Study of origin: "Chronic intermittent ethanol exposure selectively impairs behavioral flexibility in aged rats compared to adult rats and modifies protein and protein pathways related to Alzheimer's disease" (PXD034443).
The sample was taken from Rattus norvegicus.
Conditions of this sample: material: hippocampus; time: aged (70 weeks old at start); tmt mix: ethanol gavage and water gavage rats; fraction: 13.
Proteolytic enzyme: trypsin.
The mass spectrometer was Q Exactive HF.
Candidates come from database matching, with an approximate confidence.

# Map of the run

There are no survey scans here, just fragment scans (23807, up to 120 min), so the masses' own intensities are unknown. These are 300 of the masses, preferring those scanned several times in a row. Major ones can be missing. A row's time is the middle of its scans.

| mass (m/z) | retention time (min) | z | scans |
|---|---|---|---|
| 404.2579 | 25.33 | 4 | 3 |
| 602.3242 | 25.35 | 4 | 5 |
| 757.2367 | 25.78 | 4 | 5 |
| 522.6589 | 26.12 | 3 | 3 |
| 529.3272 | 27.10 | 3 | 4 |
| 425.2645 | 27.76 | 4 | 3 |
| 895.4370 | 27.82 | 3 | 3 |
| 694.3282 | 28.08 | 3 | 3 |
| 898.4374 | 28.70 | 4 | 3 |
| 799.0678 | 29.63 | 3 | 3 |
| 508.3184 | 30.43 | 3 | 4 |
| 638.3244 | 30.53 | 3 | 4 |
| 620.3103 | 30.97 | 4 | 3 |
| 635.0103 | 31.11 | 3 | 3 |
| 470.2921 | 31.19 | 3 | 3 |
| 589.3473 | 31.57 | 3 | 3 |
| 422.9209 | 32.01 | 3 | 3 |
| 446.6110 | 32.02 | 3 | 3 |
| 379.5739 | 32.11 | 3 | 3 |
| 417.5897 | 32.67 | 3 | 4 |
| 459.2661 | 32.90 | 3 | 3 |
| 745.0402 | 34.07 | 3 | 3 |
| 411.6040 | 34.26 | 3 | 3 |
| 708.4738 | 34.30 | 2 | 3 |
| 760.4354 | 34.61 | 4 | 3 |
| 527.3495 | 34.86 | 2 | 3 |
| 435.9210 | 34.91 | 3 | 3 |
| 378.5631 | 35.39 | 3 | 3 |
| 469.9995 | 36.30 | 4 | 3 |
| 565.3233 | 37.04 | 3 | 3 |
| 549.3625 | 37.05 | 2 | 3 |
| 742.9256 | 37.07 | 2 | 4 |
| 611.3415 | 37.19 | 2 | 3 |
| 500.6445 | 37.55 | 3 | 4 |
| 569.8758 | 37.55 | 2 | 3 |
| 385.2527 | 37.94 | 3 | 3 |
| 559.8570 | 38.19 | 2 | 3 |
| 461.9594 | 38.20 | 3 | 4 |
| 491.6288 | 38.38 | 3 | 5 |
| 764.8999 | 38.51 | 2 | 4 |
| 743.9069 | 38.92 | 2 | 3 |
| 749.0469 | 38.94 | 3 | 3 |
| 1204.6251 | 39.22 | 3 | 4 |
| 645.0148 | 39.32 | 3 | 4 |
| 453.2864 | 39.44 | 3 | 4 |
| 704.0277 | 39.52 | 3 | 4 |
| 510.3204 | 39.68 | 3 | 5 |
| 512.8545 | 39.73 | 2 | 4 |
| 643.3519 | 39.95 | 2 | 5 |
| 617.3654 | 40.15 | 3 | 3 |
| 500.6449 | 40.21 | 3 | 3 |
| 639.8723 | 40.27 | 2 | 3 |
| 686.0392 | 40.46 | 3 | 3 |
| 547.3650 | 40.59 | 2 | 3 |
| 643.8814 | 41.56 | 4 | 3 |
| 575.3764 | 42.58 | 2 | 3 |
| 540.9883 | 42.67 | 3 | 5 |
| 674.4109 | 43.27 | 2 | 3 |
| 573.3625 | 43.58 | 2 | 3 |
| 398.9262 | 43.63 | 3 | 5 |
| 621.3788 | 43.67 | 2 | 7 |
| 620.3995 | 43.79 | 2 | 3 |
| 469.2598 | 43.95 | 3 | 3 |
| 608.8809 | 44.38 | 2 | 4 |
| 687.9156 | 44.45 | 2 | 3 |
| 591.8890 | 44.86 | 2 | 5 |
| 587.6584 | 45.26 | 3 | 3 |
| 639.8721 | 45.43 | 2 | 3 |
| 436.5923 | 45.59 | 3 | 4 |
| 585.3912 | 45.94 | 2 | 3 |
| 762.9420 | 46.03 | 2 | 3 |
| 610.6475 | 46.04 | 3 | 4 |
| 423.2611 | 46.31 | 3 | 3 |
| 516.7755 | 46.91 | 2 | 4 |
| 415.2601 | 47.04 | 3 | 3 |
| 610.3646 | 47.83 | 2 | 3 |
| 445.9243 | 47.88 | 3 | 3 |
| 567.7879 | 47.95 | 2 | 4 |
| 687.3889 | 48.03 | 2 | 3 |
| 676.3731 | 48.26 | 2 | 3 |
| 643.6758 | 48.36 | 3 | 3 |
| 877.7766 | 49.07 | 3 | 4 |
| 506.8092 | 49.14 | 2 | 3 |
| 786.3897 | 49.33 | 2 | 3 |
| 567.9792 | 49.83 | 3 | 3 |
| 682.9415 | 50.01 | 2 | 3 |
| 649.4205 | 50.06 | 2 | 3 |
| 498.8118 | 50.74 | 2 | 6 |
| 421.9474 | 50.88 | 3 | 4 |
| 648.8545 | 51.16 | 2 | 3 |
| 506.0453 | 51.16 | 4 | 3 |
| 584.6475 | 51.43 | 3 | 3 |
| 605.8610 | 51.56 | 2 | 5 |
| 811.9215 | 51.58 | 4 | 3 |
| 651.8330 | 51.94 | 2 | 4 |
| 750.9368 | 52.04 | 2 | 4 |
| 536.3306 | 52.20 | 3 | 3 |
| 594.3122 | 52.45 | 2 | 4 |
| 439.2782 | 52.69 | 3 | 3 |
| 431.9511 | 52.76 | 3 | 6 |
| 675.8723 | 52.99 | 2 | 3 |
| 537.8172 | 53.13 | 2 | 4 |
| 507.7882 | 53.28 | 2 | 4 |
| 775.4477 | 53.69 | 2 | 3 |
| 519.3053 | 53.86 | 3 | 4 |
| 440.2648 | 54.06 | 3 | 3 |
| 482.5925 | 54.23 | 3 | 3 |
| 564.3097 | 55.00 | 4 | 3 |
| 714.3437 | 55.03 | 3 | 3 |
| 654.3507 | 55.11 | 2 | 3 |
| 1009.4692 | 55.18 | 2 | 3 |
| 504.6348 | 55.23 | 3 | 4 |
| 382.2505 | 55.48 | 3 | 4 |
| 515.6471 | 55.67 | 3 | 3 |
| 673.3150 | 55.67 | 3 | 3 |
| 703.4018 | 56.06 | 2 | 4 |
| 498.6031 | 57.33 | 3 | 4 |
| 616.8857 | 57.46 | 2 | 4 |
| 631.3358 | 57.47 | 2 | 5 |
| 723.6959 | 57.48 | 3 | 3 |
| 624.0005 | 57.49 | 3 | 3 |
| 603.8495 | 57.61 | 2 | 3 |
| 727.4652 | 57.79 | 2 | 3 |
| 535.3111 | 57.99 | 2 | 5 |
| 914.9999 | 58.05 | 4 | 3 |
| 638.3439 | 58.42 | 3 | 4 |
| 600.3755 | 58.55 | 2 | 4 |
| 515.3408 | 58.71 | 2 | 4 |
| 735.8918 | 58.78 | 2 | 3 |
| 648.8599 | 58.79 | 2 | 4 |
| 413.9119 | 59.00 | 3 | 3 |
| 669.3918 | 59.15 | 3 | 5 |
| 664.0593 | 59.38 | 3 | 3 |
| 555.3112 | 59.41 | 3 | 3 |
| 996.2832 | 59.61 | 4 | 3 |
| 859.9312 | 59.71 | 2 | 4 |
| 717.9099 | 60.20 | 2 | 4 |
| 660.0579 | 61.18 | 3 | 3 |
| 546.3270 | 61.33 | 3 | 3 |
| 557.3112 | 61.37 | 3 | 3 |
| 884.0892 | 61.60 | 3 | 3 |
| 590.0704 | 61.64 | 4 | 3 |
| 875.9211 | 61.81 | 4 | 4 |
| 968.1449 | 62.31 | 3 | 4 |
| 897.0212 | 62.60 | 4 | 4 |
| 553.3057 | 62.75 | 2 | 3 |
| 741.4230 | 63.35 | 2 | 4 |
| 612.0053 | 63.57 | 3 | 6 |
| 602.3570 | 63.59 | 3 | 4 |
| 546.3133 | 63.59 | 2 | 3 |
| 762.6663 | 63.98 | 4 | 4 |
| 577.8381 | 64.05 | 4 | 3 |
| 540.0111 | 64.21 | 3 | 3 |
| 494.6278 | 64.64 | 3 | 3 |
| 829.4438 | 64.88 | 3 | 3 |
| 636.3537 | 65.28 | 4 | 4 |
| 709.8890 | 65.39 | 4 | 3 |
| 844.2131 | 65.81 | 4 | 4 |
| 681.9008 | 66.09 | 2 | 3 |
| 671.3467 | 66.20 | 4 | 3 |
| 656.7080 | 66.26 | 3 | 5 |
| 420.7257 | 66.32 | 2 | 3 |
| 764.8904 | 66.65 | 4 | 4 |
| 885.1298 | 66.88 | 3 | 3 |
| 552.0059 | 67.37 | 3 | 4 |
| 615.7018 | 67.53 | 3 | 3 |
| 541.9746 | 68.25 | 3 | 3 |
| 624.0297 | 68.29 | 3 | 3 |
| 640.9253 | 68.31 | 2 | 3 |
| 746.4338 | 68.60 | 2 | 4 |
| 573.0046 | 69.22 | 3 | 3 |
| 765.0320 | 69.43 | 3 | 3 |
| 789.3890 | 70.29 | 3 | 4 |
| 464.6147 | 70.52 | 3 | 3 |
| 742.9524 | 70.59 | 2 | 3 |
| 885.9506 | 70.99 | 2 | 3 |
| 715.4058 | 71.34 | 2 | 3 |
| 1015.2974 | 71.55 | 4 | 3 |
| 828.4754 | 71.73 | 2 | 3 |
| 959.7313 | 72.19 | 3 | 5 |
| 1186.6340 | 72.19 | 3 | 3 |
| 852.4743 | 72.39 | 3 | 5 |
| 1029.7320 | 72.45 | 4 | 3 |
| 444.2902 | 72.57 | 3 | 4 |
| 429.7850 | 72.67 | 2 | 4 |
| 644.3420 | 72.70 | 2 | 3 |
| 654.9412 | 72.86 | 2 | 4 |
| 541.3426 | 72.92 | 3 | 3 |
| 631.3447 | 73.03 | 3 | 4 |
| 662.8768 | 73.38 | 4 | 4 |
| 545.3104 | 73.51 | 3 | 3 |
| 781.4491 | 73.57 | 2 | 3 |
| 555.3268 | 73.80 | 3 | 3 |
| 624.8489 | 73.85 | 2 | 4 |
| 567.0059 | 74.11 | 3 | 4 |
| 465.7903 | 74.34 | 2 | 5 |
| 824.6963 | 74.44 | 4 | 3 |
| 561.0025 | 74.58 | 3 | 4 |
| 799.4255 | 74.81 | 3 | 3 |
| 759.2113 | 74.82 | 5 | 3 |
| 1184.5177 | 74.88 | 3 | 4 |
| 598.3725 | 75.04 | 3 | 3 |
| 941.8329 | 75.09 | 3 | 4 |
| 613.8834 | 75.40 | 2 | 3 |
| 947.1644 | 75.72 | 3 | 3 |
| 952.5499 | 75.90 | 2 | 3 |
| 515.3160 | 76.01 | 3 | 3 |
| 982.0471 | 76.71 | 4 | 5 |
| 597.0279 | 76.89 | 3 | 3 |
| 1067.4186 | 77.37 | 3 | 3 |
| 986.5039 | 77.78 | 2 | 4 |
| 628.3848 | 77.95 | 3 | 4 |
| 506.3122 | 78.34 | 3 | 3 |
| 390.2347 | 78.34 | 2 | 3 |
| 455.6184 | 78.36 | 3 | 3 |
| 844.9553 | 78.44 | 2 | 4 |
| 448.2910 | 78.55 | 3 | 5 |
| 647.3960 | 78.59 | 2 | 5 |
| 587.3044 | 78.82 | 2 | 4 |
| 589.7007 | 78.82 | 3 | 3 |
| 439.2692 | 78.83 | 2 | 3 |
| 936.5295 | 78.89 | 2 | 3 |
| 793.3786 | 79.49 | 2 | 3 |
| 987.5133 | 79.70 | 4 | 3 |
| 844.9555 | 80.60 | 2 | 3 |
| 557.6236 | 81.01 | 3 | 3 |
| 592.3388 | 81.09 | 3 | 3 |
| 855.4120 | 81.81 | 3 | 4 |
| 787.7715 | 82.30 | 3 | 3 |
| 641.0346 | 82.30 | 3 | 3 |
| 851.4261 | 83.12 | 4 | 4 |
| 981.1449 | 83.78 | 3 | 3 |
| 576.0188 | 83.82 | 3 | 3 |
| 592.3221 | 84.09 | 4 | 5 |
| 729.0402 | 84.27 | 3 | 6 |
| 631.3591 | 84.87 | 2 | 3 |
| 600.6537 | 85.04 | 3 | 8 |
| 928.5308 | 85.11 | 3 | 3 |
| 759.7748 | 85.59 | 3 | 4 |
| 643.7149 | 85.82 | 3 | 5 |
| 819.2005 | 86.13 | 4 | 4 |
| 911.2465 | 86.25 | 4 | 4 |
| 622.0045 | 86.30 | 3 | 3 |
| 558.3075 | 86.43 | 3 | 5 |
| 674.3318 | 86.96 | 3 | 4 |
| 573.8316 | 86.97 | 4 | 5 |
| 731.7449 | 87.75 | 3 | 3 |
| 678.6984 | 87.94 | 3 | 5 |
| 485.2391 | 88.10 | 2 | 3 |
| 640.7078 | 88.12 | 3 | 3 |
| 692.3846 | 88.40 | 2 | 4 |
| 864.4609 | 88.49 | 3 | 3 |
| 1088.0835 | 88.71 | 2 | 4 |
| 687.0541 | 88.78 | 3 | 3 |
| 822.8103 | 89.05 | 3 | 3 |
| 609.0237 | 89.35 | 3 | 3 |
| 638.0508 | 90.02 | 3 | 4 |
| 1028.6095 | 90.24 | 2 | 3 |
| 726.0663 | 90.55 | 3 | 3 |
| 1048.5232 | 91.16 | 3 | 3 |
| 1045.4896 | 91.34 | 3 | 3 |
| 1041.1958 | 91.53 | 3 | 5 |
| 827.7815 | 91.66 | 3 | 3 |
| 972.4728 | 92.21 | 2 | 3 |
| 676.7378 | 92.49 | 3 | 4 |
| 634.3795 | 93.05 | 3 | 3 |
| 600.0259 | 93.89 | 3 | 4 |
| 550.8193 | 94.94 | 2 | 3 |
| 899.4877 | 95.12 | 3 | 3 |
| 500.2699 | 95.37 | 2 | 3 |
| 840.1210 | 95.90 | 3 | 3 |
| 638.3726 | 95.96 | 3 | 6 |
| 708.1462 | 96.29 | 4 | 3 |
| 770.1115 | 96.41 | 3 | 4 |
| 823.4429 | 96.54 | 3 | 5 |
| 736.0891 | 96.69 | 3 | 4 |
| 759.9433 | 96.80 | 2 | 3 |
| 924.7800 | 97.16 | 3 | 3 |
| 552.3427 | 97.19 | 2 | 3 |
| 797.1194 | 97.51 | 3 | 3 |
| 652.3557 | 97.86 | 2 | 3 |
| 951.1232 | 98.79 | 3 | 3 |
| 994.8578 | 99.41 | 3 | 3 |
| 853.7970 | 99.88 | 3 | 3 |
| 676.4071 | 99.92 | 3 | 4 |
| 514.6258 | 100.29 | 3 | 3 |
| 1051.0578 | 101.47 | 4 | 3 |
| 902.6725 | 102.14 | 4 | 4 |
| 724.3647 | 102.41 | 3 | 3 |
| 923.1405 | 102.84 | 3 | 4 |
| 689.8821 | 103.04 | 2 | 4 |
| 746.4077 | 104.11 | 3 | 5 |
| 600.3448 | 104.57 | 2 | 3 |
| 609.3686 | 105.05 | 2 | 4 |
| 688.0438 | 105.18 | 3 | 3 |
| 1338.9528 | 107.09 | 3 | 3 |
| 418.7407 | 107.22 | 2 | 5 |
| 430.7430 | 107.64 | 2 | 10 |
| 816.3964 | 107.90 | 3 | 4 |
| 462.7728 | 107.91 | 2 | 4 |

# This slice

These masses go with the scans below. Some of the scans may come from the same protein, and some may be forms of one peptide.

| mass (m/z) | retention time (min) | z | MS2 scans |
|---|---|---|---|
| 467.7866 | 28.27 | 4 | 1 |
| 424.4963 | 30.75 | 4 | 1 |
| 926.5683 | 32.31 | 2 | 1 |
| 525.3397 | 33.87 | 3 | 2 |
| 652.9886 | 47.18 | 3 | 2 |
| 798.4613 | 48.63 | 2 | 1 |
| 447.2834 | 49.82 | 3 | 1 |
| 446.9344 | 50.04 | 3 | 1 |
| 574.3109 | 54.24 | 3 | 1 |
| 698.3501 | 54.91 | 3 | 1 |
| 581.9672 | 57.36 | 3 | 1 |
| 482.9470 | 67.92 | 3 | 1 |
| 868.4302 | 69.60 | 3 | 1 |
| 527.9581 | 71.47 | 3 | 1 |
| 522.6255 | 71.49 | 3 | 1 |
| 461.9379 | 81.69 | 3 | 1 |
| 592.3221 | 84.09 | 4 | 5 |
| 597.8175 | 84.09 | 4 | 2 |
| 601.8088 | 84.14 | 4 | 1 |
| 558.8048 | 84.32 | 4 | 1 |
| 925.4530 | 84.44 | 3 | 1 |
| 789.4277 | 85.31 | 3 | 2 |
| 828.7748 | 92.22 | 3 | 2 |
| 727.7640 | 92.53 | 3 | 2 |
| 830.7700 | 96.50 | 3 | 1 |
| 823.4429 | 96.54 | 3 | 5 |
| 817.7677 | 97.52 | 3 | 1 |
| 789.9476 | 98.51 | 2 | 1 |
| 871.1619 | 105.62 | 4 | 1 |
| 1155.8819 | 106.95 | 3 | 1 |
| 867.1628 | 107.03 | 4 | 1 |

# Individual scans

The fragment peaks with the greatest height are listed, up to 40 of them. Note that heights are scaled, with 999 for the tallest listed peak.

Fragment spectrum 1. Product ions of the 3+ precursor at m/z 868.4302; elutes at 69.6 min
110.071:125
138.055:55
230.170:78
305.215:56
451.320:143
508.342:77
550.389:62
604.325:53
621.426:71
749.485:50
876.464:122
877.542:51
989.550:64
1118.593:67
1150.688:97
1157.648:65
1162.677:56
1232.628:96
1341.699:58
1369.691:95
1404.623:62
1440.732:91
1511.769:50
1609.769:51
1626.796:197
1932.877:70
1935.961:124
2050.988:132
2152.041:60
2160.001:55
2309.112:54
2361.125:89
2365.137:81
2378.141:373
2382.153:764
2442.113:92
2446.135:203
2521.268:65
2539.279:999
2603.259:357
Putative peptide: [+304.2071]-M[+15.9949]TDSFTEQADQVTAEVGK[+304.2071] with a sodium ion in place of a proton (+21.982 Da); the site is not settled
Posterior probability: 40%
From: Dihydropteridine reductase (Qdpr, P11348), if the peptide is right
Annotation:
* 305.22 = whole tag
* 451.32 = y1
* 508.34 = y2
* 604.33 = b3-CH4SO
* 1404.62 = b10-CH4SO
* 1932.88 = b15-CH4SO
* 1935.96 = y15
* 2050.99 = y16
* 2152.04 = y17

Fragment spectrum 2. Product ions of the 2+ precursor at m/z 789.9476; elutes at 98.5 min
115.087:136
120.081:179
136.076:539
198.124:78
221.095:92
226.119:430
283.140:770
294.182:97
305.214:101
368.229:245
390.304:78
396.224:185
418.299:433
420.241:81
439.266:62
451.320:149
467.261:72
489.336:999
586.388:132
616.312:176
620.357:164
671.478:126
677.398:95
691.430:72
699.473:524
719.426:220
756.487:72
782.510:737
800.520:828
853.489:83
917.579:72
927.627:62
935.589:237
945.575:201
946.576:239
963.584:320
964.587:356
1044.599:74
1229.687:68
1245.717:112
Putative peptide: [+304.2071]-LAPITYPQGLAM
Posterior probability: 99%
From: Rac family small GTPase 3 (Rac3, M0R5T4)
Annotation:
* 136.08 = immonium Y
* 198.12 = int. PQ-CO
* 221.10 = y2
* 226.12 = int. PQ
* 283.14 = int. PQG
* 305.21 = whole tag
* 390.30 = a1
* 396.22 = int. PQGL
* 418.30 = b1
* 467.26 = int. PQGLA
* 489.34 = b2
* 586.39 = b3
* 616.31 = y6
* 671.48 = a4
* 699.47 = b4
* 782.51 = b5-H2O
* 800.52 = b5
* 935.59 = a6
* 945.58 = b6-H2O
* 946.58 = b6-H2O M+1
* 963.58 = b6
* 964.59 = b6 M+1
* 1245.72 = b9

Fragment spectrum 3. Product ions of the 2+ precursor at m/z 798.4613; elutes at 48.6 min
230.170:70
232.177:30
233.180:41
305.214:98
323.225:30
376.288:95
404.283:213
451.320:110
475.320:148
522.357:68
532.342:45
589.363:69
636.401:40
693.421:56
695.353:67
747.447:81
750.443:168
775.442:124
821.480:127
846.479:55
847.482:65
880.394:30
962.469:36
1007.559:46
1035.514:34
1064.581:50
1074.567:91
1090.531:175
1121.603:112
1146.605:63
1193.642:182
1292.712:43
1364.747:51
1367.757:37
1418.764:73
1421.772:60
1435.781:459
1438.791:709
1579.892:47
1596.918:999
Putative peptide: [+304.2071]-VAGGWAGGNAK[+304.2071]
Posterior probability: 99%
From: Dihydropteridine reductase (Qdpr, P11348)
Annotation:
* 305.21 = whole tag
* 376.29 = a1
* 404.28 = b1
* 451.32 = y1
* 475.32 = b2
* 522.36 = y2
* 532.34 = b3
* 589.36 = b4
* 636.40 = y3
* 693.42 = y4
* 747.45 = a5
* 750.44 = y5
* 775.44 = b5
* 821.48 = y6
* 846.48 = b6
* 1007.56 = y7
* 1064.58 = y8
* 1074.57 = b9
* 1121.60 = y9

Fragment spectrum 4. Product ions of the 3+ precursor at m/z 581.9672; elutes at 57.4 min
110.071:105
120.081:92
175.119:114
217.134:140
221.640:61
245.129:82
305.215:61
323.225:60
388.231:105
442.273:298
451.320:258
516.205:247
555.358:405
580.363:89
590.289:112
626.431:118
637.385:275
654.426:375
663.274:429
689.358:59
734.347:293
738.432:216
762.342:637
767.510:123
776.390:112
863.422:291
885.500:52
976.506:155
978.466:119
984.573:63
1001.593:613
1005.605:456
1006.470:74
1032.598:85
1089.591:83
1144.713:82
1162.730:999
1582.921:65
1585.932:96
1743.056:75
Putative peptide: DREDFVPFTGEK[+304.2071]
Posterior probability: 99%
From: Tropomodulin-2 (Tmod2, P70566)
Annotation:
* 120.08 = immonium F
* 305.22 = whole tag
* 451.32 = y1
* 516.21 = b4
* 580.36 = y2
* 637.39 = y3
* 663.27 = b5
* 734.35 = a6
* 738.43 = y4
* 762.34 = b6
* 885.50 = y5
* 978.47 = a8
* 1006.47 = b8

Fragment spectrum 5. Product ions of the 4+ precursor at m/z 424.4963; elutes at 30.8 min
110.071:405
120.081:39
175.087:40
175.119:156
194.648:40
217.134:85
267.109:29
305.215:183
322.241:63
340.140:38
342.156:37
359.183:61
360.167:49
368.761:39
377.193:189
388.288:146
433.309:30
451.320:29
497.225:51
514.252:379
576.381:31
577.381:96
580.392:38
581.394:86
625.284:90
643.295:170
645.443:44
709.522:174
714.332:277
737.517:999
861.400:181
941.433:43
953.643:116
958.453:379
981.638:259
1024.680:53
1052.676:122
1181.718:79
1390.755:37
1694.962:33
Putative peptide: [+304.2071]-K[+304.2071]PFAEHW[+15.9949]R
Posterior probability: 75%
From: Succinate dehydrogenase [ubiquinone] flavoprotein subunit, mitochondrial (Sdha, Q920L2), if the peptide is right
Annotation:
* 110.07 = immonium H
* 120.08 = immonium F
* 175.12 = y1
* 267.11 = int. EH
* 305.22 = whole tag
* 340.14 = int. HW[+15.9949]
* 359.18 = y2-H2O
* 360.17 = y2-NH3
* 377.19 = y2
* 497.23 = y3-NH3
* 514.25 = y3
* 625.28 = y4-H2O
* 643.30 = y4
* 709.52 = a1
* 714.33 = y5
* 737.52 = b1
* 861.40 = y6
* 941.43 = y7-NH3
* 953.64 = a3
* 958.45 = y7
* 981.64 = b3
* 1024.68 = a4
* 1052.68 = b4
* 1181.72 = b5
* 1694.96 = precursor

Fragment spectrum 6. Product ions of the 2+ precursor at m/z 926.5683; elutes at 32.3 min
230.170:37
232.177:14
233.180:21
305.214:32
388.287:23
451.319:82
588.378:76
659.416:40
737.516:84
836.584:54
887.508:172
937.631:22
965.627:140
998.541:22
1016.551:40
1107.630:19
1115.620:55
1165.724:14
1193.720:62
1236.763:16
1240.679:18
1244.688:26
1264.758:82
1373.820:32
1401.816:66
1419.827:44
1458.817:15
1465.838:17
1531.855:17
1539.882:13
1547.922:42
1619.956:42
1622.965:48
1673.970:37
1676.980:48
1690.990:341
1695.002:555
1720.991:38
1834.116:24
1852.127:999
Putative peptide: [+304.2071]-K[+304.2071]VEPMAHK[+304.2071]
Posterior probability: 99%
From: Erythrocyte membrane protein band 4.1-like 2 (Epb41l2, A0A0G2K162)
Annotation:
* 305.21 = whole tag
* 451.32 = y1
* 588.38 = y2
* 659.42 = y3
* 737.52 = b1
* 836.58 = b2
* 887.51 = y5
* 937.63 = a3
* 965.63 = b3
* 998.54 = y6-H2O
* 1016.55 = y6
* 1115.62 = y7
* 1165.72 = a5
* 1193.72 = b5
* 1236.76 = a6
* 1264.76 = b6
* 1373.82 = a7
* 1401.82 = b7
* 1852.13 = precursor

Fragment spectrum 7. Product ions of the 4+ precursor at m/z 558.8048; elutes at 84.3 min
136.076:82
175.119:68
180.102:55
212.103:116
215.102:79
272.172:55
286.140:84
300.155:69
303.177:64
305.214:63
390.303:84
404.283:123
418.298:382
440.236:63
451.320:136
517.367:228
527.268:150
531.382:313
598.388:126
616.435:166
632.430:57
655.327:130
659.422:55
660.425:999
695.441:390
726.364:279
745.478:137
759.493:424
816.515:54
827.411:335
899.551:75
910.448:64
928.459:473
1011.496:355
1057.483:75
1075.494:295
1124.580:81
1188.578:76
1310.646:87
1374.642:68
Putative peptide: [+304.2071]-IIEVVDAIM[+15.9949]TTAQSHQR
Posterior probability: 99%
From: ATP-dependent 6-phosphofructokinase, platelet type (Pfkp, P47860)
Annotation:
* 175.12 = y1
* 215.10 = int. VD
* 286.14 = int. VDA
* 300.16 = int. DAI
* 303.18 = y2
* 305.21 = whole tag
* 390.30 = a1
* 418.30 = b1
* 440.24 = y3
* 527.27 = y4
* 531.38 = b2
* 632.43 = a3
* 655.33 = y5
* 660.43 = b3
* 726.36 = y6
* 759.49 = b4
* 827.41 = y7
* 910.45 = y8-H2O
* 928.46 = y8
* 1011.50 = y9-CH4SO
* 1057.48 = y9-H2O
* 1075.49 = y9
* 1124.58 = y10-CH4SO
* 1188.58 = y10
* 1310.65 = y12-CH4SO
* 1374.64 = y12

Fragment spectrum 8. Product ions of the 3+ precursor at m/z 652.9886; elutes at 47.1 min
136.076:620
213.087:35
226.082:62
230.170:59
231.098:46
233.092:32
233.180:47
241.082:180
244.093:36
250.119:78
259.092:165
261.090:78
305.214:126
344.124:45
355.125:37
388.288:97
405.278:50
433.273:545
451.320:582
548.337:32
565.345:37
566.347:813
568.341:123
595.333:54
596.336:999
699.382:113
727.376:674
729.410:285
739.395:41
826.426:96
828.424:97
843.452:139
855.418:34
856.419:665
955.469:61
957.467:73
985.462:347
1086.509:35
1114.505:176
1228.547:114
Putative peptide: [+304.2071]-QYMEEENYDK[+304.2071]
Posterior probability: 99%
From: Mitochondrial import receptor subunit TOM70 (Tomm70, Q75Q39)
Annotation:
* 136.08 = immonium Y
* 226.08 = int. EN-H2O
* 231.10 = int. EE-CO
* 241.08 = int. EE-H2O
* 244.09 = int. EN
* 259.09 = int. EE
* 261.09 = int. ME
* 305.21 = whole tag
* 405.28 = a1
* 433.27 = b1
* 451.32 = y1
* 548.34 = y2-H2O
* 566.35 = y2
* 568.34 = a2
* 596.34 = b2
* 699.38 = a3
* 727.38 = b3
* 729.41 = y3
* 826.43 = y4-NH3
* 828.42 = a4
* 843.45 = y4
* 856.42 = b4
* 955.47 = y5-NH3
* 957.47 = a5
* 985.46 = b5
* 1086.51 = a6
* 1114.51 = b6
* 1228.55 = b7

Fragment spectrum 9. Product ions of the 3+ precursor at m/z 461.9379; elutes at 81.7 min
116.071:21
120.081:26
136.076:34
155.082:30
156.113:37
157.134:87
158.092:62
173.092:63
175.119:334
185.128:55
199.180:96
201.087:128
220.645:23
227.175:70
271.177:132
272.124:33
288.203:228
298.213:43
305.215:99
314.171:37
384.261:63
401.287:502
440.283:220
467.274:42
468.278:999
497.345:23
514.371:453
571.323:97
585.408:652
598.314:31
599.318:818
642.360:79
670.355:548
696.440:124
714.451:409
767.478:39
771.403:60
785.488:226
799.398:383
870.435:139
Putative peptide: [+304.2071]-YMAEALLLR
Posterior probability: 99%
From: Mitochondrial import receptor subunit TOM70 (Tomm70, Q75Q39)
Annotation:
* 136.08 = immonium Y
* 157.13 = int. AL-CO
* 158.09 = y1-NH3
* 173.09 = int. AE-CO
* 175.12 = y1
* 185.13 = int. AL
* 199.18 = int. LL-CO
* 201.09 = int. AE
* 227.18 = int. LL
* 271.18 = y2-NH3
* 272.12 = int. AEA
* 288.20 = y2
* 298.21 = int. ALL
* 305.22 = whole tag
* 314.17 = int. EAL
* 384.26 = y3-NH3
* 401.29 = y3
* 440.28 = a1
* 468.28 = b1
* 497.35 = y4-NH3
* 514.37 = y4
* 571.32 = a2
* 585.41 = y5
* 599.32 = b2
* 642.36 = a3
* 670.36 = b3
* 696.44 = y6-H2O
* 714.45 = y6
* 767.48 = y7-H2O
* 771.40 = a4
* 785.49 = y7
* 799.40 = b4
* 870.44 = b5

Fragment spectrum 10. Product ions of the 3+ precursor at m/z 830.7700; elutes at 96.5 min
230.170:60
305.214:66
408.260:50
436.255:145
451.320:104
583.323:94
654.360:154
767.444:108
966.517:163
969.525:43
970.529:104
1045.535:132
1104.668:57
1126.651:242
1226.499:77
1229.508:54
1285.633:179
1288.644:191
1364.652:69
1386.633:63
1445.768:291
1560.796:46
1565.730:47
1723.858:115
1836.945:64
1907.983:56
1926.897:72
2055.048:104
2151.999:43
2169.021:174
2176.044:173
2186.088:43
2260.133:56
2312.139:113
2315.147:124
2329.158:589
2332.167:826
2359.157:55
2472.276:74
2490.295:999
Putative peptide: [+304.2071]-MFAIYDGFDGLANGQIK[+304.2071], carrying a sodium ion in place of a proton (+21.982 Da) at an undetermined site
Posterior probability: 90%
From: ATP-dependent 6-phosphofructokinase, platelet type (Pfkp, P47860)
Annotation:
* 305.21 = whole tag
* 408.26 = a1
* 436.26 = b1
* 451.32 = y1
* 583.32 = b2
* 654.36 = b3
* 767.44 = b4
* 1045.54 = b6
* 1104.67 = y8
* 1386.63 = b9
* 1445.77 = y11
* 1560.80 = y12
* 1723.86 = y13
* 1836.95 = y14
* 1907.98 = y15
* 1926.90 = b15
* 2055.05 = y16
* 2490.30 = precursor

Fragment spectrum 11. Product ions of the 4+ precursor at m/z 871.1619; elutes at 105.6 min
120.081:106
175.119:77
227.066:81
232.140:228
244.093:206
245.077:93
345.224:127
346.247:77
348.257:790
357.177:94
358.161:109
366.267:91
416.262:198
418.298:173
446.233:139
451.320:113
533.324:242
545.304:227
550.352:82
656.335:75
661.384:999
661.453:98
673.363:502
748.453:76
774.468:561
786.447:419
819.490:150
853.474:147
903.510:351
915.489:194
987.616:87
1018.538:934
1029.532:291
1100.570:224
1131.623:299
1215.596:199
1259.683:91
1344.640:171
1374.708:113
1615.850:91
Putative peptide: [+304.2071]-IDQIEDLQDQLEDMM[+15.9949]EDANEIQEALGR
Posterior probability: 50%
Other possibilities: [+304.2071]-IDQIEDLQDQLEDM[+15.9949]MEDANEIQEALGR 50%
Positional isomers that this scan does not fully resolve.
From: Charged multivesicular body protein 5 (Chmp5, Q4QQV8)
Annotation, assuming the first:
* 175.12 = y1
* 227.07 = int. ED-H2O
* 232.14 = y2
* 244.09 = int. DQ
* 245.08 = int. ED
* 345.22 = y3
* 357.18 = int. DQI
* 358.16 = int. IED
* 416.26 = y4
* 418.30 = b1
* 533.32 = b2
* 545.30 = y5
* 656.34 = y6-NH3
* 661.38 = b3
* 673.36 = y6
* 774.47 = b4
* 786.45 = y7
* 903.51 = b5
* 915.49 = y8
* 1018.54 = b6
* 1029.53 = y9
* 1100.57 = y10
* 1131.62 = b7
* 1215.60 = y11
* 1259.68 = b8
* 1344.64 = y12
* 1374.71 = b9
* 1615.85 = b11

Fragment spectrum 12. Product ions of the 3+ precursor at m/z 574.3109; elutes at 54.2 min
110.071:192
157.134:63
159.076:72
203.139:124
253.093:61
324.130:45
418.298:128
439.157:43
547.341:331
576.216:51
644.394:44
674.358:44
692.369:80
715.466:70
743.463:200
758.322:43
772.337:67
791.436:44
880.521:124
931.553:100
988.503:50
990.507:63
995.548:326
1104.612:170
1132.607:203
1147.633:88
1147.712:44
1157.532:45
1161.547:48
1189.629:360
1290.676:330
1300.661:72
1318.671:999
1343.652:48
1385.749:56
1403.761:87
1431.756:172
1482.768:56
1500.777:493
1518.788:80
Putative peptide: [+304.2071]-LEPVHN[+0.9840]HGELSAI
Posterior probability: 99%
From: ATP-dependent 6-phosphofructokinase, platelet type (Pfkp, P47860)
Annotation:
* 110.07 = immonium H
* 159.08 = int. SA
* 203.14 = y2
* 253.09 = int. HN[+0.9840]
* 324.13 = int. HGE
* 418.30 = b1
* 439.16 = int. N[+0.9840]HGE
* 547.34 = b2
* 644.39 = b3
* 715.47 = a4
* 743.46 = b4
* 880.52 = b5
* 995.55 = b6
* 1104.61 = a7
* 1132.61 = b7
* 1189.63 = b8
* 1290.68 = a9
* 1300.66 = b9-H2O
* 1318.67 = b9
* 1403.76 = a10
* 1431.76 = b10
* 1500.78 = b11-H2O
* 1518.79 = b11

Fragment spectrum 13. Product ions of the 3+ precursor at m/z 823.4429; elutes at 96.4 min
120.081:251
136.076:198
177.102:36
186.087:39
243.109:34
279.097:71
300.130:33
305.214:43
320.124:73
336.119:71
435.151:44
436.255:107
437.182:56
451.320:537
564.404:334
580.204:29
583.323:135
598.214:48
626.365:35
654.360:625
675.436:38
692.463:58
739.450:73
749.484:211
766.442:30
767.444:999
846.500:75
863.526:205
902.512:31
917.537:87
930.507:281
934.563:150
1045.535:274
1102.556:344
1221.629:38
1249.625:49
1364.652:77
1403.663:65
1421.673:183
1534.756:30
Compared with scan 10, the neutral mass is about 21.98 Da lighter. Recurring here: that scan's b1, b2, b3, b4, b6 and y1. Moved by the same mass: scan 10's b9 to 1364.65.
Putative peptide: [+304.2071]-MFAIYDGFDGLANGQIK[+304.2071]
Posterior probability: 99%
From: ATP-dependent 6-phosphofructokinase, platelet type (Pfkp, P47860)
Annotation:
* 120.08 = immonium F
* 136.08 = immonium Y
* 186.09 = int. AN
* 243.11 = int. ANG
* 279.10 = int. YD
* 300.13 = int. NGQ
* 305.21 = whole tag
* 320.12 = int. DGF
* 336.12 = int. YDG
* 435.15 = int. DGFD
* 436.26 = b1
* 451.32 = y1
* 564.40 = y2
* 583.32 = b2
* 626.37 = a3
* 654.36 = b3
* 675.44 = y3-NH3
* 692.46 = y3
* 739.45 = a4
* 749.48 = y4
* 767.44 = b4
* 846.50 = y5-NH3
* 863.53 = y5
* 902.51 = a5
* 917.54 = y6-NH3
* 930.51 = b5
* 934.56 = y6
* 1045.54 = b6
* 1102.56 = b7
* 1221.63 = a8
* 1249.63 = b8
* 1364.65 = b9
* 1403.66 = b10-H2O
* 1421.67 = b10
* 1534.76 = b11

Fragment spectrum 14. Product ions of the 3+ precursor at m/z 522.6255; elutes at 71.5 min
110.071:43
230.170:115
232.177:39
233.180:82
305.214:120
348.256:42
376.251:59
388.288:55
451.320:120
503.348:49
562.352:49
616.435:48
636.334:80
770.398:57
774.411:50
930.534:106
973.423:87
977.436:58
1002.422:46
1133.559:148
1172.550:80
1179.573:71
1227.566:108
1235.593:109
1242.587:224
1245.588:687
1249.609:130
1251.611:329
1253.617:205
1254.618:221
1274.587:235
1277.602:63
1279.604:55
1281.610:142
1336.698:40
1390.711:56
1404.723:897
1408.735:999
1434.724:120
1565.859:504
Putative peptide: unknown

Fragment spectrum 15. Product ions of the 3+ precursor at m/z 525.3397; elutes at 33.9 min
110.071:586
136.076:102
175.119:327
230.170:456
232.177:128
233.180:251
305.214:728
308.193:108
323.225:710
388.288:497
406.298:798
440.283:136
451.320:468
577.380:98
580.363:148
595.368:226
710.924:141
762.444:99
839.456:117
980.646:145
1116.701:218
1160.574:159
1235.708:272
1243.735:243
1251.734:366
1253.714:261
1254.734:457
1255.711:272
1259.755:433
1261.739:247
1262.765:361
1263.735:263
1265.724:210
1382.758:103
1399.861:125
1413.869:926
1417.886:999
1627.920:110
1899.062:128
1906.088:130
Putative peptide: [+304.2071]-K[+304.2071]IEHLAVR
Posterior probability: 90%
From: E3 SUMO-protein ligase RanBP2 (Ranbp2, A0A8I5YC36)
Annotation:
* 110.07 = immonium H
* 175.12 = y1
* 305.21 = whole tag
* 595.37 = y5
* 1116.70 = b4

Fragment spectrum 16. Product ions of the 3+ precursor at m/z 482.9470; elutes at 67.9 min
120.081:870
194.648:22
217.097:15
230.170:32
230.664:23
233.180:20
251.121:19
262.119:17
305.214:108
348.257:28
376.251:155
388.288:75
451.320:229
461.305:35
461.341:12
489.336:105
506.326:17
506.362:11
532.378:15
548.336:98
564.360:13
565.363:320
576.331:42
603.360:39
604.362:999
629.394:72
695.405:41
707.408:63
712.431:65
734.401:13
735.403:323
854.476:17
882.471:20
Putative peptide: [+304.2071]-AIDMFNK[+304.2071]
Posterior probability: 99%
From: Mitochondrial import receptor subunit TOM70 (Tomm70, Q75Q39)
Annotation:
* 120.08 = immonium F
* 262.12 = int. FN
* 305.21 = whole tag
* 348.26 = a1
* 376.25 = b1
* 451.32 = y1
* 461.34 = a2
* 489.34 = b2
* 548.34 = y2-NH3
* 565.36 = y2
* 604.36 = b3
* 695.41 = y3-NH3
* 707.41 = a4
* 712.43 = y3
* 735.40 = b4
* 854.48 = a5
* 882.47 = b5

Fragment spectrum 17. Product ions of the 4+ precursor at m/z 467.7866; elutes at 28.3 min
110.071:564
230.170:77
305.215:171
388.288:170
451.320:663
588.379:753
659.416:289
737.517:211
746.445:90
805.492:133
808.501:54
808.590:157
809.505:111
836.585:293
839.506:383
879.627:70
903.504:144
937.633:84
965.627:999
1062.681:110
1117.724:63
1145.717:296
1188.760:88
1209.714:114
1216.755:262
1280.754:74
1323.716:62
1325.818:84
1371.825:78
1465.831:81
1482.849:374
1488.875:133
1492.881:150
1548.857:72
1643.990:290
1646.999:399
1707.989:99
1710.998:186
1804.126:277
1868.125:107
Against scan 6, the neutral mass is about 16.00 Da heavier. Shared peaks include that scan's b1, b2, b3, y1, y2 and y3. Moved by the same mass: scan 6's b5 to 1209.71, b6 to 1280.75, y5 to 903.50.
Putative peptide: [+304.2071]-K[+304.2071]VEPM[+15.9949]AHK[+304.2071]
Posterior probability: 99%
From: Erythrocyte membrane protein band 4.1-like 2 (Epb41l2, A0A0G2K162)
Annotation:
* 110.07 = immonium H
* 305.22 = whole tag
* 451.32 = y1
* 588.38 = y2
* 659.42 = y3
* 737.52 = b1
* 808.59 = a2
* 836.59 = b2
* 839.51 = y5-CH4SO
* 903.50 = y5
* 937.63 = a3
* 965.63 = b3
* 1062.68 = b4
* 1145.72 = b5-CH4SO
* 1209.71 = b5
* 1216.76 = b6-CH4SO
* 1280.75 = b6
* 1868.13 = precursor

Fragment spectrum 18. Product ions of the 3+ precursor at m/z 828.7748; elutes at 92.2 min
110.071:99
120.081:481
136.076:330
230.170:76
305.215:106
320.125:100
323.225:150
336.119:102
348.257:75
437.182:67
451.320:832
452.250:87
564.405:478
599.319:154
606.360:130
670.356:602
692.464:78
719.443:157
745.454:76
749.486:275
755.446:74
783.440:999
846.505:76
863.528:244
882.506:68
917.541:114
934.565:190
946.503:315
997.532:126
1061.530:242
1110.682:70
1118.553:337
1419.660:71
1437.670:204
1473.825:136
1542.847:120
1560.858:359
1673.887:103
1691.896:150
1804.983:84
Relative to scan 13, this peptide measures about 16.00 Da heavier. The peaks in common include that scan's y1, y2, y3, y4, y5 and y6. Moved by the same mass: that scan's b1 to 452.25, b2 to 599.32, b3 to 670.36, b4 to 783.44, b5 to 946.50.
Putative peptide: [+304.2071]-M[+15.9949]FAIYDGFDGLANGQIK[+304.2071]
Posterior probability: 99%
From: ATP-dependent 6-phosphofructokinase, platelet type (Pfkp, P47860)
Annotation:
* 120.08 = immonium F
* 136.08 = immonium Y
* 305.22 = whole tag
* 320.13 = int. DGF
* 336.12 = int. YDG
* 451.32 = y1
* 452.25 = b1
* 564.41 = y2
* 599.32 = b2
* 606.36 = b3-CH4SO
* 670.36 = b3
* 692.46 = y3
* 719.44 = b4-CH4SO
* 749.49 = y4
* 755.45 = a4
* 783.44 = b4
* 846.51 = y5-NH3
* 863.53 = y5
* 882.51 = b5-CH4SO
* 917.54 = y6-NH3
* 934.57 = y6
* 946.50 = b5
* 997.53 = b6-CH4SO
* 1061.53 = b6
* 1118.55 = b7
* 1419.66 = b10-H2O
* 1437.67 = b10

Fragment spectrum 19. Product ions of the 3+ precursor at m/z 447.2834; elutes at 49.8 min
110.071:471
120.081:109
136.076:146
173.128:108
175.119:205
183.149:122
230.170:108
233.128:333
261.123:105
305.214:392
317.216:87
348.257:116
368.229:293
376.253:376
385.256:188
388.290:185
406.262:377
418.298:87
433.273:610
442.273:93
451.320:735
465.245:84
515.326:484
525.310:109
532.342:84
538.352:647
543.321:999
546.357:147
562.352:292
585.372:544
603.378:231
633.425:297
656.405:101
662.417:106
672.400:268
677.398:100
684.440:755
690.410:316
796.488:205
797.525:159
Putative peptide: [+304.2071]-THIVSIPLR
Posterior probability: 99%
From: Actin filament-associated protein 1 (Afap1, Q8VH46)
Annotation:
* 110.07 = immonium H
* 175.12 = y1
* 305.21 = whole tag
* 368.23 = y3-NH3
* 385.26 = y3
* 406.26 = b1
* 515.33 = a2
* 525.31 = b2-H2O
* 543.32 = b2
* 585.37 = y5
* 656.41 = b3
* 684.44 = y6
* 797.53 = y7

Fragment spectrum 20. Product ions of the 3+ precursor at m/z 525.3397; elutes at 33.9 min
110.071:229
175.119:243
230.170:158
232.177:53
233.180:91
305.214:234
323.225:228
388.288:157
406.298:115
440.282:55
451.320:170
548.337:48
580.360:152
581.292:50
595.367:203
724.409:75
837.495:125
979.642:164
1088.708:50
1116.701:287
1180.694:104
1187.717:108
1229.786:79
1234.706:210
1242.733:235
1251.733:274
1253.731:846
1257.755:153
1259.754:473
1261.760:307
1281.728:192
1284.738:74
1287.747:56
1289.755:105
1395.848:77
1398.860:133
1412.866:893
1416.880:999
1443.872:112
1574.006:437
Same precursor as scan 15 and at about the same time. Shared peaks include scan 15's b4, y1 and y5.
Putative peptide: [+304.2071]-K[+304.2071]IEHLAVR
Posterior probability: 99%
From: E3 SUMO-protein ligase RanBP2 (Ranbp2, A0A8I5YC36)
Annotation:
* 110.07 = immonium H
* 175.12 = y1
* 305.21 = whole tag
* 595.37 = y5
* 724.41 = y6
* 837.50 = y7
* 979.64 = b3
* 1088.71 = a4
* 1116.70 = b4
* 1229.79 = b5
* 1574.01 = precursor

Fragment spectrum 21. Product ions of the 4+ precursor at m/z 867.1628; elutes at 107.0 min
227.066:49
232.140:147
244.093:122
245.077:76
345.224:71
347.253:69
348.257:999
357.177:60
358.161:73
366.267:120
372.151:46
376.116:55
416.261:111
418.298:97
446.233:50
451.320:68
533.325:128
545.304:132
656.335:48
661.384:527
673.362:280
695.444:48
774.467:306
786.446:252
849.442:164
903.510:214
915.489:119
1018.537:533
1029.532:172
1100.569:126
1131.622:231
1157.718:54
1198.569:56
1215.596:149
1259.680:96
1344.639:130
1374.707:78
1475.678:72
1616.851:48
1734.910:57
Putative peptide: [+304.2071]-IDQIEDLQDQLEDMMEDANEIQEALGR
Posterior probability: 99%
From: Charged multivesicular body protein 5 (Chmp5, Q4QQV8)
Annotation:
* 227.07 = int. ED-H2O
* 232.14 = y2
* 244.09 = int. DQ
* 245.08 = int. ED
* 345.22 = y3
* 357.18 = int. DQI
* 358.16 = int. IED
* 372.15 = int. QDQ
* 376.12 = int. EDM
* 416.26 = y4
* 418.30 = b1
* 533.33 = b2
* 545.30 = y5
* 656.34 = y6-NH3
* 661.38 = b3
* 673.36 = y6
* 774.47 = b4
* 786.45 = y7
* 903.51 = b5
* 915.49 = y8
* 1018.54 = b6
* 1029.53 = y9
* 1100.57 = y10
* 1131.62 = b7
* 1198.57 = y11-NH3
* 1215.60 = y11
* 1259.68 = b8
* 1344.64 = y12
* 1374.71 = b9
* 1475.68 = y13

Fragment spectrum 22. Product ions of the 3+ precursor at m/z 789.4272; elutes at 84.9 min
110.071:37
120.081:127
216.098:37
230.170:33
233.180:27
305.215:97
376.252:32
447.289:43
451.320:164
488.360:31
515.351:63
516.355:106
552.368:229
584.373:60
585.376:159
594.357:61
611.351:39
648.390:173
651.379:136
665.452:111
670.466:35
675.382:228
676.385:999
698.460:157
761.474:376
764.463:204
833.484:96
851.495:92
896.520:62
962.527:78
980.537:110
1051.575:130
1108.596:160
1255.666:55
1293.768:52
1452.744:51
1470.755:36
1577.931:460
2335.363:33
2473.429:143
Putative peptide: [+304.2071]-AAFGLSEAGFNTAC[+57.0215]LTK[+304.2071]
Posterior probability: 99%
From: Succinate dehydrogenase [ubiquinone] flavoprotein subunit, mitochondrial (Sdha, Q920L2)
Annotation:
* 120.08 = immonium F
* 305.22 = whole tag
* 376.25 = b1
* 447.29 = b2
* 451.32 = y1
* 552.37 = y2
* 594.36 = b3
* 651.38 = b4
* 665.45 = y3
* 764.46 = b5
* 833.48 = b6-H2O
* 851.50 = b6
* 896.52 = y5
* 962.53 = b7-H2O
* 980.54 = b7
* 1051.58 = b8
* 1108.60 = b9
* 1255.67 = b10
* 1452.74 = b12-H2O
* 1470.76 = b12

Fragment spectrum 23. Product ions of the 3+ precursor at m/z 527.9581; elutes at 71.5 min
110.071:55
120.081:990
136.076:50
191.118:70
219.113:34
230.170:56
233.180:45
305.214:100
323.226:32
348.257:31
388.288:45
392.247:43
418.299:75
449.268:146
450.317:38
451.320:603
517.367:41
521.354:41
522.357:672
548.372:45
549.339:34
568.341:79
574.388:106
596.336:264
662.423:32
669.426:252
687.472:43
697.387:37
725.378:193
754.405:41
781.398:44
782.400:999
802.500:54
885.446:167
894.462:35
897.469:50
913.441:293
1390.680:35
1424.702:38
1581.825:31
Putative peptide: [+304.2071]-SGFEGMFAK[+304.2071]
Posterior probability: 99%
From: E3 SUMO-protein ligase RanBP2 (Ranbp2, A0A8I5YC36)
Annotation:
* 120.08 = immonium F
* 191.12 = int. FA-CO
* 219.11 = int. FA
* 305.21 = whole tag
* 392.25 = b1
* 449.27 = b2
* 451.32 = y1
* 522.36 = y2
* 568.34 = a3
* 596.34 = b3
* 669.43 = y3
* 697.39 = a4
* 725.38 = b4
* 754.41 = a5
* 782.40 = b5
* 885.45 = a6
* 913.44 = b6

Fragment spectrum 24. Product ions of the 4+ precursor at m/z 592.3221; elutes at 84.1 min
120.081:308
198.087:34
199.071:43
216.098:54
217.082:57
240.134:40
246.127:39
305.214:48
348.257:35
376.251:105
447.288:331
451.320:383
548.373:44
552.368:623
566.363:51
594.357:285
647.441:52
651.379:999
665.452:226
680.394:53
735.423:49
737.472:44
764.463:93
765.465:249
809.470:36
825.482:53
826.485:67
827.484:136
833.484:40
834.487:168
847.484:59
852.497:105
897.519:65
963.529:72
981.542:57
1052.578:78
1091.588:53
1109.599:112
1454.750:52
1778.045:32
The same neutral mass as scan 22, in a different charge state. Shared peaks include scan 22's b1, b2, b3, b4, b5, y1, y2 and y3.
Putative peptide: [+304.2071]-AAFGLSEAGFNTAC[+57.0215]LTK[+304.2071]
Posterior probability: 99%
From: Succinate dehydrogenase [ubiquinone] flavoprotein subunit, mitochondrial (Sdha, Q920L2)
Annotation:
* 120.08 = immonium F
* 198.09 = int. NT-H2O
* 199.07 = int. SE-H2O
* 216.10 = int. NT
* 217.08 = int. SE
* 305.21 = whole tag
* 348.26 = a1
* 376.25 = b1
* 447.29 = b2
* 451.32 = y1
* 552.37 = y2
* 566.36 = a3
* 594.36 = b3
* 647.44 = y3-H2O
* 651.38 = b4
* 665.45 = y3
* 764.46 = b5
* 825.48 = y4
* 833.48 = b6-H2O

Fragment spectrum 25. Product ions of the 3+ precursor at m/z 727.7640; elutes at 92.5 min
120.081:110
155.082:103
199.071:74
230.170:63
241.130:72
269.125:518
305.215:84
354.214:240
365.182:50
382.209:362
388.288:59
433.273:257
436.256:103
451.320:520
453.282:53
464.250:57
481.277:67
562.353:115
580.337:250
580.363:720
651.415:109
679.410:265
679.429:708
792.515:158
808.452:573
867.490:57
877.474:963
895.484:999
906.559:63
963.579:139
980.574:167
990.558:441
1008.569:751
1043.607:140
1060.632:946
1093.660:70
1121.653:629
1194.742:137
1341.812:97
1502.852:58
Putative peptide: [+304.2071]-QFVESLLPGNLVEK[+304.2071]
Posterior probability: 99%
From: DnaJ homolog subfamily C member 16 (Dnajc16, Q5FVM7)
Annotation:
* 120.08 = immonium F
* 155.08 = int. PG
* 269.13 = int. PGN
* 305.22 = whole tag
* 382.21 = int. LPGN
* 433.27 = b1
* 451.32 = y1
* 481.28 = int. PGNLV
* 562.35 = y2-H2O
* 580.34 = b2
* 580.36 = y2
* 651.42 = a3
* 679.41 = b3
* 679.43 = y3
* 792.52 = y4
* 808.45 = b4
* 867.49 = a5
* 877.47 = b5-H2O
* 895.48 = b5
* 906.56 = y5
* 963.58 = y6
* 980.57 = a6
* 990.56 = b6-H2O
* 1008.57 = b6
* 1043.61 = y7-NH3
* 1060.63 = y7
* 1093.66 = a7
* 1121.65 = b7
* 1502.85 = b11

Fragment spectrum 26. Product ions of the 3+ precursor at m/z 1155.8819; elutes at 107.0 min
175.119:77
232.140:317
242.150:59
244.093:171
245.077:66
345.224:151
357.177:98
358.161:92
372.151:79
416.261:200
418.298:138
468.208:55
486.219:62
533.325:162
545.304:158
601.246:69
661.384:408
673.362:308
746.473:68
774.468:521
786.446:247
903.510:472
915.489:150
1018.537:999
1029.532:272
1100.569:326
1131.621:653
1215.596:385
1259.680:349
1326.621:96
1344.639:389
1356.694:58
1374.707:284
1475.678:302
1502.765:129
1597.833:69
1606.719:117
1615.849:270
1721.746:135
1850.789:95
The same neutral mass as scan 21, at another charge and at about the same time. Recurring here: that scan's y6, y7, y8, y9, y10, y11, y12 and y13.
Putative peptide: [+304.2071]-IDQIEDLQDQLEDMMEDANEIQEALGR
Posterior probability: 99%
From: Charged multivesicular body protein 5 (Chmp5, Q4QQV8)
Annotation:
* 175.12 = y1
* 232.14 = y2
* 242.15 = int. QI
* 244.09 = int. DQ
* 245.08 = int. ED
* 345.22 = y3
* 357.18 = int. DQI
* 358.16 = int. IED
* 372.15 = int. QDQ
* 416.26 = y4
* 418.30 = b1
* 486.22 = int. DQIE
* 533.33 = b2
* 545.30 = y5
* 661.38 = b3
* 673.36 = y6
* 746.47 = a4
* 774.47 = b4
* 786.45 = y7
* 903.51 = b5
* 915.49 = y8
* 1018.54 = b6
* 1029.53 = y9
* 1100.57 = y10
* 1131.62 = b7
* 1215.60 = y11
* 1259.68 = b8
* 1326.62 = y12-H2O
* 1344.64 = y12
* 1356.69 = b9-H2O
* 1374.71 = b9
* 1475.68 = y13
* 1502.77 = b10
* 1597.83 = b11-H2O
* 1606.72 = y14
* 1615.85 = b11
* 1721.75 = y15
* 1850.79 = y16

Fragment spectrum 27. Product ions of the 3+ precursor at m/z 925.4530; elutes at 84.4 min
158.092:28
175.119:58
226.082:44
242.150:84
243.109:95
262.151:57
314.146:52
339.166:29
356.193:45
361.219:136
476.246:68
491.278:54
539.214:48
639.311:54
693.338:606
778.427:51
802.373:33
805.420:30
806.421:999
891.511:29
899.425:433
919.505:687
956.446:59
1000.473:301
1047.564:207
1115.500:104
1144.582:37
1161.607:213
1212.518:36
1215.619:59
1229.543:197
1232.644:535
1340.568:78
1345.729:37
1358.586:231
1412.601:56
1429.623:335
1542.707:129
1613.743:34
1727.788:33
Putative peptide: [+304.2071]-ADSDILQNALAENDTPYYDVSR
Posterior probability: 99%
From: VIP peptides (Vip, P01283)
Annotation:
* 158.09 = y1-NH3
* 175.12 = y1
* 242.15 = int. LQ
* 243.11 = int. QN
* 262.15 = y2
* 314.15 = int. QNA
* 356.19 = int. LQN
* 361.22 = y3
* 476.25 = y4
* 491.28 = b2
* 539.21 = int. PYYD
* 639.31 = y5
* 693.34 = b4
* 778.43 = a5
* 802.37 = y6
* 806.42 = b5
* 891.51 = a6
* 899.43 = y7
* 919.51 = b6
* 1000.47 = y8
* 1047.56 = b7
* 1115.50 = y9
* 1144.58 = b8-NH3
* 1161.61 = b8
* 1212.52 = y10-NH3
* 1215.62 = b9-NH3
* 1229.54 = y10
* 1232.64 = b9
* 1340.57 = y11-H2O
* 1345.73 = b10
* 1358.59 = y11
* 1412.60 = y12-NH3
* 1429.62 = y12
* 1542.71 = y13
* 1613.74 = y14
* 1727.79 = y15

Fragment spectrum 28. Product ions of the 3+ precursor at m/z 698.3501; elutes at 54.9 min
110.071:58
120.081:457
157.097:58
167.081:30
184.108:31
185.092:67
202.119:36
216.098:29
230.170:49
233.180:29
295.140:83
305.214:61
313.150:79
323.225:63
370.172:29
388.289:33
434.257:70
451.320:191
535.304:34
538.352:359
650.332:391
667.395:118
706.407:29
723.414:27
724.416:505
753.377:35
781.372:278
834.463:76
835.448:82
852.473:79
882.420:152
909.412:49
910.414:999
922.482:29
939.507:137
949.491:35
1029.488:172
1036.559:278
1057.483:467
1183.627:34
Putative peptide: [+304.2071]-ETDMEFPSQGESK[+304.2071]
Posterior probability: 99%
From: E3 SUMO-protein ligase RanBP2 (Ranbp2, A0A8I5YC36)
Annotation:
* 120.08 = immonium F
* 157.10 = int. PS-CO
* 167.08 = int. PS-H2O
* 185.09 = int. PS
* 216.10 = int. SQ
* 295.14 = int. PSQ-H2O
* 305.21 = whole tag
* 313.15 = int. PSQ
* 370.17 = int. PSQG
* 434.26 = b1
* 451.32 = y1
* 535.30 = b2
* 538.35 = y2
* 650.33 = b3
* 667.40 = y3
* 706.41 = y4-H2O
* 724.42 = y4
* 753.38 = a4
* 781.37 = b4
* 834.46 = y5-H2O
* 835.45 = y5-NH3
* 852.47 = y5
* 882.42 = a5
* 910.41 = b5
* 922.48 = y6-NH3
* 939.51 = y6
* 1029.49 = a6
* 1036.56 = y7
* 1057.48 = b6
* 1183.63 = y8

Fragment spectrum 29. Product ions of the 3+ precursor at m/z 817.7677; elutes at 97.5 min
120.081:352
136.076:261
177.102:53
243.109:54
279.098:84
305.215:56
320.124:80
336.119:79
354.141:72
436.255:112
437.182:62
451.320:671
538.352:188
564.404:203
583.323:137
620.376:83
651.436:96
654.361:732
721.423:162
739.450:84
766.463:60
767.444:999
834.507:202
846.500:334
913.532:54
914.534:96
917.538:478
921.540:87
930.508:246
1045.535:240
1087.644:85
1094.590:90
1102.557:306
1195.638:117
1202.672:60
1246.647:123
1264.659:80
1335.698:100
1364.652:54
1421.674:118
Putative peptide: [+304.2071]-MFAIYDGFDGLAN[-17.0265]GQIK[+304.2071]
Posterior probability: 40%
Other possibilities: [+304.2071]-MFAIYDGFDGLANGQ[-17.0265]IK[+304.2071] 30%
Positional isomers that this scan does not fully resolve.
From: ATP-dependent 6-phosphofructokinase, platelet type (Pfkp, P47860), if the peptide is right
Annotation, assuming the first:
* 120.08 = immonium F
* 136.08 = immonium Y
* 279.10 = int. YD
* 305.22 = whole tag
* 320.12 = int. DGF
* 336.12 = int. YDG
* 354.14 = int. AN[-17.0265]GQ
* 436.26 = b1
* 451.32 = y1
* 564.40 = y2
* 583.32 = b2
* 654.36 = b3
* 739.45 = a4
* 767.44 = b4
* 846.50 = y5
* 917.54 = y6
* 930.51 = b5
* 1045.54 = b6
* 1087.64 = y8
* 1102.56 = b7
* 1202.67 = y9
* 1364.65 = b9
* 1421.67 = b10

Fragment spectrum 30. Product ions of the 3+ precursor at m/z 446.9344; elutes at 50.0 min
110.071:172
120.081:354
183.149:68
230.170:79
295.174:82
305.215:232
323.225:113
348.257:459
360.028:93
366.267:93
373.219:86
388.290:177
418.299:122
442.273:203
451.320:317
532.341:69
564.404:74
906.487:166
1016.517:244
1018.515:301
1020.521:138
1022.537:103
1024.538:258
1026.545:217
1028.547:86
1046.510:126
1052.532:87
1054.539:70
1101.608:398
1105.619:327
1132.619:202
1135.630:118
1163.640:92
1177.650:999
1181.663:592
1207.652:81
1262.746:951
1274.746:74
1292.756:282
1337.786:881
Putative peptide: no peptide assigned

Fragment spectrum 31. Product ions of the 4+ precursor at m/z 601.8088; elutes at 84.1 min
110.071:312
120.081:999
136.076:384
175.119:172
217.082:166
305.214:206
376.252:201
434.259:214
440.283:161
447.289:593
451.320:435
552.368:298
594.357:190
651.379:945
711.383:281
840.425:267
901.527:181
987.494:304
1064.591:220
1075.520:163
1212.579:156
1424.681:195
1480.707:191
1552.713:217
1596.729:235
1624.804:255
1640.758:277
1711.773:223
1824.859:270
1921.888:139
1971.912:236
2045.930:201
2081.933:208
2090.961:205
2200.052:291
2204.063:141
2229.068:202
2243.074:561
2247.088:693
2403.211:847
Putative peptide: [+304.2071]-AAFGLSEAGFNTAC[+57.0215]LTK[+304.2071] and a calcium ion in place of two protons (+37.947 Da), position not fixed by the fragments
Posterior probability: 40%
From: Succinate dehydrogenase [ubiquinone] flavoprotein subunit, mitochondrial (Sdha, Q920L2), if the peptide is right
Annotation:
* 120.08 = immonium F
* 305.21 = whole tag
* 376.25 = b1
* 447.29 = b2
* 451.32 = y1
* 552.37 = y2
* 594.36 = b3
* 651.38 = b4
* 1640.76 = y12

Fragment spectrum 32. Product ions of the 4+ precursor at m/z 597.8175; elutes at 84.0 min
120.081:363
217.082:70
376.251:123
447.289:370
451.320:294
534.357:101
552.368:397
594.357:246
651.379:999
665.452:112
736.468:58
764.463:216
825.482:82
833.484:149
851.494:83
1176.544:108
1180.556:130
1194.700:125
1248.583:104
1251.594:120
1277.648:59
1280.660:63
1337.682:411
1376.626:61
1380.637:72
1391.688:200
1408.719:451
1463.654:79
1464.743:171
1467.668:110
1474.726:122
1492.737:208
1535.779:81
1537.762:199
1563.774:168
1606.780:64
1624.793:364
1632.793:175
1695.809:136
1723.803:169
Putative peptide: unidentified

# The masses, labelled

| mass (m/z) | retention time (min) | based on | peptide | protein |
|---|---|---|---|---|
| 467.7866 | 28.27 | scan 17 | [+304.2071]-K[+304.2071]VEPM[+15.9949]AHK[+304.2071] | Epb41l2 |
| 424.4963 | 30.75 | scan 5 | [+304.2071]-K[+304.2071]PFAEHW[+15.9949]R (uncertain) | Sdha, if the peptide is right |
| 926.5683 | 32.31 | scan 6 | [+304.2071]-K[+304.2071]VEPMAHK[+304.2071] | Epb41l2 |
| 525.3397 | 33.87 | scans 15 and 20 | [+304.2071]-K[+304.2071]IEHLAVR | Ranbp2 |
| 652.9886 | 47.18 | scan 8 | [+304.2071]-QYMEEENYDK[+304.2071] | Tomm70 |
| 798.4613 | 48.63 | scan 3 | [+304.2071]-VAGGWAGGNAK[+304.2071] | Qdpr |
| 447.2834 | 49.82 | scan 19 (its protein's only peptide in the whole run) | [+304.2071]-THIVSIPLR | Afap1 (rests on one peptide) |
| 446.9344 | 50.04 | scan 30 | unknown | - |
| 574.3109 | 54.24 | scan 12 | [+304.2071]-LEPVHN[+0.9840]HGELSAI | Pfkp |
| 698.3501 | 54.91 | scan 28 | [+304.2071]-ETDMEFPSQGESK[+304.2071] | Ranbp2 |
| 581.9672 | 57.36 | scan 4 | DREDFVPFTGEK[+304.2071] | Tmod2 |
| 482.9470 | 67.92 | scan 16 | [+304.2071]-AIDMFNK[+304.2071] | Tomm70 |
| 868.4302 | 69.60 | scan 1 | [+304.2071]-M[+15.9949]TDSFTEQADQVTAEVGK[+304.2071] with a sodium ion in place of a proton (+21.982 Da) (unlocalised) (only a guess) | Qdpr, if the peptide is right |
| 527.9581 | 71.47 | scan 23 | [+304.2071]-SGFEGMFAK[+304.2071] | Ranbp2 |
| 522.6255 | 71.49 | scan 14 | unknown | - |
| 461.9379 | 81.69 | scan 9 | [+304.2071]-YMAEALLLR | Tomm70 |
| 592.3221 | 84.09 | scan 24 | [+304.2071]-AAFGLSEAGFNTAC[+57.0215]LTK[+304.2071] | Sdha |
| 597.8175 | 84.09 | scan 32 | unknown | - |
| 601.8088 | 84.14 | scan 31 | [+304.2071]-AAFGLSEAGFNTAC[+57.0215]LTK[+304.2071] + a calcium ion in place of two protons (+37.947 Da) (site open) (only a guess) | Sdha, if the peptide is right |
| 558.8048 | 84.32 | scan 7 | [+304.2071]-IIEVVDAIM[+15.9949]TTAQSHQR | Pfkp |
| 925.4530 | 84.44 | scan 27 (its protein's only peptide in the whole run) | [+304.2071]-ADSDILQNALAENDTPYYDVSR | Vip (rests on one peptide) |
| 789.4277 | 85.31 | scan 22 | [+304.2071]-AAFGLSEAGFNTAC[+57.0215]LTK[+304.2071] | Sdha |
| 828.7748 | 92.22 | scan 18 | [+304.2071]-M[+15.9949]FAIYDGFDGLANGQIK[+304.2071] | Pfkp |
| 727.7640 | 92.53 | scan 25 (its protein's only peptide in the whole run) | [+304.2071]-QFVESLLPGNLVEK[+304.2071] | Dnajc16 (rests on one peptide) |
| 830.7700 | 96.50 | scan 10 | [+304.2071]-MFAIYDGFDGLANGQIK[+304.2071] with a sodium ion in place of a proton (+21.982 Da); the site is not settled | Pfkp |
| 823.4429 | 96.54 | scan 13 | [+304.2071]-MFAIYDGFDGLANGQIK[+304.2071] | Pfkp |
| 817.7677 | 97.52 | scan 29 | [+304.2071]-MFAIYDGFDGLAN[-17.0265]GQIK[+304.2071] (only a guess) | Pfkp, if the peptide is right |
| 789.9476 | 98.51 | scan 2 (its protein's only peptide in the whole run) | [+304.2071]-LAPITYPQGLAM | Rac3 (rests on one peptide) |
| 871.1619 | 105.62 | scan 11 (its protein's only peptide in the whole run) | [+304.2071]-IDQIEDLQDQLEDMM[+15.9949]EDANEIQEALGR (site uncertain) | Chmp5 (rests on one peptide) |
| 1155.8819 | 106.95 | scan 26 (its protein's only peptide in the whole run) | [+304.2071]-IDQIEDLQDQLEDMMEDANEIQEALGR | Chmp5 (rests on one peptide) |
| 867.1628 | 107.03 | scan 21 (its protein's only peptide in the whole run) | [+304.2071]-IDQIEDLQDQLEDMMEDANEIQEALGR | Chmp5 (rests on one peptide) |

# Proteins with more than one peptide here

- Scans 7, 10, 12, 13 and 18: 3 peptides of ATP-dependent 6-phosphofructokinase, platelet type (Pfkp, P47860). These scans cover residues 194-210, 443-459 and 776-788 of its 788 residues. Scan 29 may belong here too.
- Scans 8, 9 and 16: 3 peptides of Mitochondrial import receptor subunit TOM70 (Tomm70, Q75Q39). These scans cover residues 305-314, 329-337 and 566-572 of its 610 residues.
- Scans 15, 20, 23 and 28: 3 peptides of E3 SUMO-protein ligase RanBP2 (Ranbp2, A0A8I5YC36). These scans cover residues 1587-1595, 2290-2297 and 2719-2731 of its 3114 residues.